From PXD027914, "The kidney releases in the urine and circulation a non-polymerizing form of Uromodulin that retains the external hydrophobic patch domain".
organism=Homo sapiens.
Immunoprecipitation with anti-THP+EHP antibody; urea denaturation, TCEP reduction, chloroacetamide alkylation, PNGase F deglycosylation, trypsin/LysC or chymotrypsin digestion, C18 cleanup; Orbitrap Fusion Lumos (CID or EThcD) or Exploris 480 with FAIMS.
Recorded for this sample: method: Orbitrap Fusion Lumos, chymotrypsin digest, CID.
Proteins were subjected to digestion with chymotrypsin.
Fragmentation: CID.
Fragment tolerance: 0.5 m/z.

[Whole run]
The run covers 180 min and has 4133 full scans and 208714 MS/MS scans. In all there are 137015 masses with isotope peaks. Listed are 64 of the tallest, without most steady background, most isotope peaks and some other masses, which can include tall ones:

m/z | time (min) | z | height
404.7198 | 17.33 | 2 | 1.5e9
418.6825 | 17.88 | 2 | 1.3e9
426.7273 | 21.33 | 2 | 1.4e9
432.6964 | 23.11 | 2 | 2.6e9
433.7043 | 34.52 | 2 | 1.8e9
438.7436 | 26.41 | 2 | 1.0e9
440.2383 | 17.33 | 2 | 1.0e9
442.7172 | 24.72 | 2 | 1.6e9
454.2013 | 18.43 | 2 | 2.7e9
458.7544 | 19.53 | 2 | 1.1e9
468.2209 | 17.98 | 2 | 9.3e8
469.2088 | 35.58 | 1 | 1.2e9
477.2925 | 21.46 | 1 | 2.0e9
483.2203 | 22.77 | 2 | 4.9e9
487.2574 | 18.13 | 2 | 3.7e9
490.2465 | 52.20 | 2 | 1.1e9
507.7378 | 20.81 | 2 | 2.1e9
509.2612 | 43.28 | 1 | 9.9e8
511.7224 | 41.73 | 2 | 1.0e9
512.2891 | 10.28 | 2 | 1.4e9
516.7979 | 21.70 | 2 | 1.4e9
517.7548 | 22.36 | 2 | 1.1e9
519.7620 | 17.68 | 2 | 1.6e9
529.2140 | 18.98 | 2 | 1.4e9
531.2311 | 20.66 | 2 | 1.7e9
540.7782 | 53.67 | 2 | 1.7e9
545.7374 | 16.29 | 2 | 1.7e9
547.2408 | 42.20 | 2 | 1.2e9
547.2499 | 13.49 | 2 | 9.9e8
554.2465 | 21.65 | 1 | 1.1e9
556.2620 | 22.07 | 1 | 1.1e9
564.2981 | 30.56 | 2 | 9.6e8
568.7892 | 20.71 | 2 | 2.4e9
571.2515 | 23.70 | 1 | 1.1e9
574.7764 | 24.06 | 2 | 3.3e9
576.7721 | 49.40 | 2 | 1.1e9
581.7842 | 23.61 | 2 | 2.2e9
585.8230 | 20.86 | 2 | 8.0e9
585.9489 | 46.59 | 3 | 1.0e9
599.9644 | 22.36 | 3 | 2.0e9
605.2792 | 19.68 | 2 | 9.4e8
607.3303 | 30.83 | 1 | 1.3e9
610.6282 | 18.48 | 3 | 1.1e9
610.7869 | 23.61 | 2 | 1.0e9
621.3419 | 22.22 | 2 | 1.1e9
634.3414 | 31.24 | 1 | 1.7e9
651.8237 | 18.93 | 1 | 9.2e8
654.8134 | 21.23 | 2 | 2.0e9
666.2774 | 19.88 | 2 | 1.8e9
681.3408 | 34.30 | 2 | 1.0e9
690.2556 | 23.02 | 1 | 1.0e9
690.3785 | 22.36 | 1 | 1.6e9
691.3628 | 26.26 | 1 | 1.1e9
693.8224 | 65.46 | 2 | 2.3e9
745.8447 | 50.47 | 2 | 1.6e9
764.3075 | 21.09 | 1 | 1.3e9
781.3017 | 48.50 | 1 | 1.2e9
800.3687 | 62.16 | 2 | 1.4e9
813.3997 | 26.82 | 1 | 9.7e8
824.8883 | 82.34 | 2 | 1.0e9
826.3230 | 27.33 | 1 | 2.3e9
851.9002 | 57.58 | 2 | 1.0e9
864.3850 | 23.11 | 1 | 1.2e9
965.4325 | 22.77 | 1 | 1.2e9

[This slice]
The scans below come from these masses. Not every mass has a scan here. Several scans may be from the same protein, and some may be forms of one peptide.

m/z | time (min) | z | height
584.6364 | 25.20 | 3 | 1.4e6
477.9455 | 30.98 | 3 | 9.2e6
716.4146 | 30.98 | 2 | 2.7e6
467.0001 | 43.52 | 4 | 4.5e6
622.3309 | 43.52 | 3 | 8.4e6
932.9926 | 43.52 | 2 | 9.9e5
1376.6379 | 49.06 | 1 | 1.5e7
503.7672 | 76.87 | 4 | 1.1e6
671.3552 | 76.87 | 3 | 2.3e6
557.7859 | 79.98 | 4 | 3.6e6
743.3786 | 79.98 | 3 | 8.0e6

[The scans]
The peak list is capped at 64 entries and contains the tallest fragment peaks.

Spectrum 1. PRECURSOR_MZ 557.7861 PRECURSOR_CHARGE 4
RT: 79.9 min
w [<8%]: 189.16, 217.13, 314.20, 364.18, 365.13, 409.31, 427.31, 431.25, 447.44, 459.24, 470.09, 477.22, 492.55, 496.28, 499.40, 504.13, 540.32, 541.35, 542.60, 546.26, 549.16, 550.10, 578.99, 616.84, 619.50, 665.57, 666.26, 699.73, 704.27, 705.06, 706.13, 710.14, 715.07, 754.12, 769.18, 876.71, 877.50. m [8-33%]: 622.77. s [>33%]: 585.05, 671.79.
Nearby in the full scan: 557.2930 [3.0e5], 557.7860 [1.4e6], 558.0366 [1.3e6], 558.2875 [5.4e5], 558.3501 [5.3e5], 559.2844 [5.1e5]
Likeliest peptide: TDFLSQEGLEKSPEEIRHL
Probability correct: 0.99
Source protein: 3-mercaptopyruvate sulfurtransferase (MPST, P25325)
Peak labels: 217.13 (b2), 364.18 (b3), 365.13 (b3 isotope), 477.22 (b4), 585.05 (y15 3+), 622.77 (y16 3+), 671.79 (y17 3+), 769.18 (y13 2+), 876.71 (y15 2+)

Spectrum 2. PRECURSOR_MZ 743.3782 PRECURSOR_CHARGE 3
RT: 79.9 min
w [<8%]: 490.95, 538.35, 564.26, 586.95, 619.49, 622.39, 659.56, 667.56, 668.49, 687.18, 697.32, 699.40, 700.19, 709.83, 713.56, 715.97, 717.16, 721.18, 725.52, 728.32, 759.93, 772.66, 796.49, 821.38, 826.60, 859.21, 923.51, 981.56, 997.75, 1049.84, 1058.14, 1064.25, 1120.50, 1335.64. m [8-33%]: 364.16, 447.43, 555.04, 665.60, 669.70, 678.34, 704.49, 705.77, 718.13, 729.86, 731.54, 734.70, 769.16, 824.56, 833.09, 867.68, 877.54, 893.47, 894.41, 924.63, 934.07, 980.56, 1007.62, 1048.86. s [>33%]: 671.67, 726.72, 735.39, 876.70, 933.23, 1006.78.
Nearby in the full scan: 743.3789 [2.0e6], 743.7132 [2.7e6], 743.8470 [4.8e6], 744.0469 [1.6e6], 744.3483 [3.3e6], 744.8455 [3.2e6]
The same neutral mass as scan 1, at another charge and at about the same time. Recurring here: scan 1's b3, y13 2+, y15 2+ and y17 3+.
Likeliest peptide: TDFLSQEGLEKSPEEIRHL
Probability correct: 0.99
Source protein: 3-mercaptopyruvate sulfurtransferase (MPST, P25325)
Peak labels: 364.16 (b3), 447.43 (y7 2+), 490.95 (y8 2+), 538.35 (y4), 555.04 (y9 2+), 564.26 (b5), 619.49 (y10 2+), 671.67 (y17 3+), 704.49 (y12 2+), 769.16 (y13 2+), 796.49 (y6), 821.38 (b7), 833.09 (y14 2+), 867.68 (y15-H2O 2+), 876.70 (y15 2+), 893.47 (y7), 894.41 (y7 isotope), 933.23 (y16 2+), 980.56 (y8), 981.56 (y8 isotope), 1006.78 (y17 2+), 1048.86 (b18 2+), 1064.25 (y18 2+), 1120.50 (b10), 1335.64 (b12)

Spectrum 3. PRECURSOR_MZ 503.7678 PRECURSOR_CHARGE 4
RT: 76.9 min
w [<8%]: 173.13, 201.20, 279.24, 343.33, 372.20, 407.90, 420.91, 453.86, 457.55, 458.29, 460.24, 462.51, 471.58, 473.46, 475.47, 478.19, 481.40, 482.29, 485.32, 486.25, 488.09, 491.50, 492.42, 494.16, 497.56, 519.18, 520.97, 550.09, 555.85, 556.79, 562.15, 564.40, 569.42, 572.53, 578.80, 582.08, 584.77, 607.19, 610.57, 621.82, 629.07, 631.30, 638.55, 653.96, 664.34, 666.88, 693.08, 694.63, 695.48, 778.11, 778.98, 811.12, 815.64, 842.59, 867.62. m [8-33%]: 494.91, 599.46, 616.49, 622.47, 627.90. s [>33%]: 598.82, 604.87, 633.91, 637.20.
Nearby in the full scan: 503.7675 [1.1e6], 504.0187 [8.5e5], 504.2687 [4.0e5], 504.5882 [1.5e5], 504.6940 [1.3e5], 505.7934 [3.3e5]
Likeliest peptide: LSQEGLEKSPEEIRHLF
Probability correct: 0.99
Source protein: 3-mercaptopyruvate sulfurtransferase (MPST, P25325)
Peak labels: 173.13 (a2), 201.20 (b2), 343.33 (y5 2+), 519.18 (y13 3+), 562.15 (y14 3+), 564.40 (y9 2+), 572.53 (y4), 598.82 (y15-H2O 3+), 604.87 (y15 3+), 616.49 (b16 3+), 627.90 (y16-H2O 3+ or y10 2+), 633.91 (y16 3+), 664.34 (b12 2+), 778.11 (y13 2+), 842.59 (y14 2+)

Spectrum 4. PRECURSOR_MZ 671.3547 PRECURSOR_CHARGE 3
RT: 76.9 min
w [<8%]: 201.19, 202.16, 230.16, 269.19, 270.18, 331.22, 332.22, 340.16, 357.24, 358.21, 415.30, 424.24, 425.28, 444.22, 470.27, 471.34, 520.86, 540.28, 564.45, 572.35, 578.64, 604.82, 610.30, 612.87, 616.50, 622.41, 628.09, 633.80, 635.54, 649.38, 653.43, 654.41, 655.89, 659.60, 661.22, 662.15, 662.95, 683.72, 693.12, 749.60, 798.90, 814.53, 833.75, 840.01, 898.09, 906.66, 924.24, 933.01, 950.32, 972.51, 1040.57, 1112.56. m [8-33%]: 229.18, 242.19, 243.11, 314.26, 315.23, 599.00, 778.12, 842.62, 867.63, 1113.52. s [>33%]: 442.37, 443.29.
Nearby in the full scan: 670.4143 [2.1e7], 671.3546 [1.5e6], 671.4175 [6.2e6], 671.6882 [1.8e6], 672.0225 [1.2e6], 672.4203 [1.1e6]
The same neutral mass as scan 3, at another charge and at about the same time. The peaks in common include that scan's b2, y4, y9 2+, y13 2+ and y14 2+.
Likeliest peptide: LSQEGLEKSPEEIRHLF
Probability correct: 0.99
Source protein: 3-mercaptopyruvate sulfurtransferase (MPST, P25325)
Peak labels: 201.19 (b2), 443.29 (b8 2+), 520.86 (y8 2+), 564.45 (y9 2+), 572.35 (y4), 599.00 (y15-H2O 3+ or y15-NH3 3+), 749.60 (y12 2+), 778.12 (y13 2+), 798.90 (b14 2+), 814.53 (y6), 842.62 (y14 2+), 867.63 (b15 2+), 906.66 (y15 2+), 972.51 (b9), 1040.57 (y8)

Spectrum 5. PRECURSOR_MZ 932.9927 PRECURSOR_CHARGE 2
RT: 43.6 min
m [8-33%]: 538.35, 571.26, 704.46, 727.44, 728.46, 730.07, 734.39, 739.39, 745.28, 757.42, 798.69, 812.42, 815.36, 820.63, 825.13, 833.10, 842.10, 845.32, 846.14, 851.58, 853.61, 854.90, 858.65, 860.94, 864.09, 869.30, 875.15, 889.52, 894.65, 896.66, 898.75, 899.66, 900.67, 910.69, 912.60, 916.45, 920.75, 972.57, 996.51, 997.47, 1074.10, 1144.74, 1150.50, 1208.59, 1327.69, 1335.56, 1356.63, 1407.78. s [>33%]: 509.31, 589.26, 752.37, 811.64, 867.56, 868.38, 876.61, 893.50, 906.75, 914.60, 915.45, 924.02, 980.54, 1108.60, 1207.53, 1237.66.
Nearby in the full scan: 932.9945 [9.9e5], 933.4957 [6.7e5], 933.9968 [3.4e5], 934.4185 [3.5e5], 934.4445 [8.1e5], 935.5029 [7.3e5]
Relative to scan 4, the neutral mass is about 147.07 Da lighter. The peaks in common include that scan's b9. Moved by the same mass, divided by the ion's charge: scan 4's y8 to 893.50 (y7 here), y13 2+ to 704.46 (y12 2+ here), y15 2+ to 833.10 (y14 2+ here).
Likeliest peptide: LSQEGLEKSPEEIRHL
Probability correct: 0.99
Source protein: 3-mercaptopyruvate sulfurtransferase (MPST, P25325)
Peak labels: 538.35 (y4), 704.46 (y12 2+), 739.39 (b7-H2O), 757.42 (b7), 833.10 (y14 2+), 876.61 (y15 2+), 893.50 (y7), 894.65 (y7 isotope), 924.02 (p-H2O 2+), 972.57 (b9), 980.54 (y8), 1108.60 (y9), 1237.66 (y10), 1327.69 (b12), 1407.78 (y12)

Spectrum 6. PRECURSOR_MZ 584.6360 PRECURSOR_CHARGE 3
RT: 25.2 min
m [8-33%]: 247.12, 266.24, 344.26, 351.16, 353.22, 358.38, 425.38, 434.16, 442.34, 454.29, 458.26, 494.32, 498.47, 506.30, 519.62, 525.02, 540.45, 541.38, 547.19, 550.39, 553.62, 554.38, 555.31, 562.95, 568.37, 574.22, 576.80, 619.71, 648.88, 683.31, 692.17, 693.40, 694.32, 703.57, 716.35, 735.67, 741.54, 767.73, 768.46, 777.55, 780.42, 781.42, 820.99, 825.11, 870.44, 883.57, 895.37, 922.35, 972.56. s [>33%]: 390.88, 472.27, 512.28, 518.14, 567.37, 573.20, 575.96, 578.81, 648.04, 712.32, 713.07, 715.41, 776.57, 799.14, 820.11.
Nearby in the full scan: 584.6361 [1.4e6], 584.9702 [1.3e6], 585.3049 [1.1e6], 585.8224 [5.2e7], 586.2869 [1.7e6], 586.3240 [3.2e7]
Compared with scan 5, this peptide measures about 113.08 Da lighter. The peaks in common include scan 5's b9. Shifted by that mass, divided by the ion's charge: scan 5's y7 to 780.42 (y6 here), y12 2+ to 648.04 (y11 2+ here), y14 2+ to 776.57 (y13 2+ here), y15 2+ to 820.11 (y14 2+ here).
Likeliest peptide: LSQEGLEKSPEEIRH
Probability correct: 0.99
Source protein: 3-mercaptopyruvate sulfurtransferase (MPST, P25325)
Peak labels: 390.88 (y6 2+), 425.38 (y3 or y7-H2O 2+), 434.16 (y7 2+ or b8-H2O 2+), 458.26 (b4), 498.47 (y8 2+), 518.14 (y13 3+), 554.38 (y4), 562.95 (y9 2+), 578.81 (p-H2O 3+), 619.71 (y10 2+), 648.04 (y11 2+), 683.31 (y5), 712.32 (y12 2+), 776.57 (y13 2+), 780.42 (y6), 781.42 (y6 isotope), 799.14 (b14 2+), 820.11 (y14 2+), 972.56 (b9)

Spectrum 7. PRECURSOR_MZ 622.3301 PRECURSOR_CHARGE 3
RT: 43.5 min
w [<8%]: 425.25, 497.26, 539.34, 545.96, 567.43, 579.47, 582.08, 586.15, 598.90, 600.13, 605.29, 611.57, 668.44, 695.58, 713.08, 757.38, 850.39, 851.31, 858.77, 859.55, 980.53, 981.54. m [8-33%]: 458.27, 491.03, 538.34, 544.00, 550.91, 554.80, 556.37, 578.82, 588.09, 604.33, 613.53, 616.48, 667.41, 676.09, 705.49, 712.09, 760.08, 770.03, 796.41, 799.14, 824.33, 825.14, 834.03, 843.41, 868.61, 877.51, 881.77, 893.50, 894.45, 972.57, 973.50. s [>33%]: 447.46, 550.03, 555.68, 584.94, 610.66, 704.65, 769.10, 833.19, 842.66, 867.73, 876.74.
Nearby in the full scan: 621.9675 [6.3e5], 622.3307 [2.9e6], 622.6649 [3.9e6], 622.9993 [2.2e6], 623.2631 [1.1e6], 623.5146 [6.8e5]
Same neutral mass as scan 5, at another charge and at about the same time. Shared peaks include that scan's b7, b9, y4, y7, y8, y12 2+, y14 2+ and y15 2+.
Likeliest peptide: LSQEGLEKSPEEIRHL
Probability correct: 0.99
Source protein: 3-mercaptopyruvate sulfurtransferase (MPST, P25325)
Peak labels: 425.25 (y3), 447.46 (y7 2+), 458.27 (b4), 491.03 (y8 2+), 497.26 (b5-H2O), 538.34 (y4), 554.80 (y9 2+), 555.68 (y14 3+), 584.94 (y15 3+), 616.48 (p-H2O 3+), 667.41 (y5), 668.44 (y5 isotope), 676.09 (y11 2+), 704.65 (y12 2+), 712.09 (b13-H2O 2+), 757.38 (b7), 769.10 (y13 2+), 796.41 (y6), 799.14 (b14 2+), 833.19 (y14 2+), 867.73 (b15 2+), 876.74 (y15 2+), 893.50 (y7), 894.45 (y7 isotope), 972.57 (b9), 973.50 (b9 isotope), 980.53 (y8)

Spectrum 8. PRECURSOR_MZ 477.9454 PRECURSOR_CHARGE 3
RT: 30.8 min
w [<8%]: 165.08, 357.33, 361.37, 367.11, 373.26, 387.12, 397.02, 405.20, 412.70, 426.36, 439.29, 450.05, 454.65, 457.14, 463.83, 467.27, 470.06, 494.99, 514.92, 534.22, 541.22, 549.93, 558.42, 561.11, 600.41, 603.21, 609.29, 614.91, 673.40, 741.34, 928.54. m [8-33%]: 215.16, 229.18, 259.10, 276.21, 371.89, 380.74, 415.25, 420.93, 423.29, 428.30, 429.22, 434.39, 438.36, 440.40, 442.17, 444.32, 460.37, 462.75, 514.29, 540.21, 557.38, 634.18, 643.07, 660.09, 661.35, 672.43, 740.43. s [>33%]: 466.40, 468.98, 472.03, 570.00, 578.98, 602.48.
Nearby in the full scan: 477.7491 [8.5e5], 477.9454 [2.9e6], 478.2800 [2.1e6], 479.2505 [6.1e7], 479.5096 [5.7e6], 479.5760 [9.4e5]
Likeliest peptide: FQEKKVDLSKPL
Probability correct: 0.99
Source protein: 3-mercaptopyruvate sulfurtransferase (MPST, P25325)
Peak labels: 229.18 (y2), 259.10 (b2-NH3), 276.21 (b2), 357.33 (y3), 371.89 (b6-H2O 2+), 380.74 (b6 2+), 387.12 (b3-H2O), 405.20 (b3), 426.36 (y4-H2O), 434.39 (b11 3+), 438.36 (b7 2+), 444.32 (y4), 472.03 (p-H2O 3+), 494.99 (b8 2+), 514.29 (y9 2+), 557.38 (y5), 558.42 (y5 isotope), 570.00 (y10-H2O 2+), 578.98 (y10 2+), 602.48 (b10 2+), 643.07 (y11 2+), 661.35 (b5), 672.43 (y6), 673.40 (y6 isotope)

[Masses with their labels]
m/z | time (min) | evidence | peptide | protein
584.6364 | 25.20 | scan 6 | LSQEGLEKSPEEIRH | MPST
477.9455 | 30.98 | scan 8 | FQEKKVDLSKPL | MPST
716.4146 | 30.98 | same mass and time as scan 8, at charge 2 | FQEKKVDLSKPL | MPST
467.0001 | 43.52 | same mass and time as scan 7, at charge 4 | LSQEGLEKSPEEIRHL | MPST
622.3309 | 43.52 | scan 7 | LSQEGLEKSPEEIRHL | MPST
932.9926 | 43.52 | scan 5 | LSQEGLEKSPEEIRHL | MPST
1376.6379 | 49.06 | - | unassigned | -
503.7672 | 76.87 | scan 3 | LSQEGLEKSPEEIRHLF | MPST
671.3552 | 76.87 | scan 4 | LSQEGLEKSPEEIRHLF | MPST
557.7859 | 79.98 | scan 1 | TDFLSQEGLEKSPEEIRHL | MPST
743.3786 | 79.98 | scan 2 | TDFLSQEGLEKSPEEIRHL | MPST

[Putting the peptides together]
- Scans 1, 2, 3, 4, 5, 6, 7 and 8: 5 peptides of 3-mercaptopyruvate sulfurtransferase (MPST, P25325). These scans cover residues 214-244 of its 297 residues.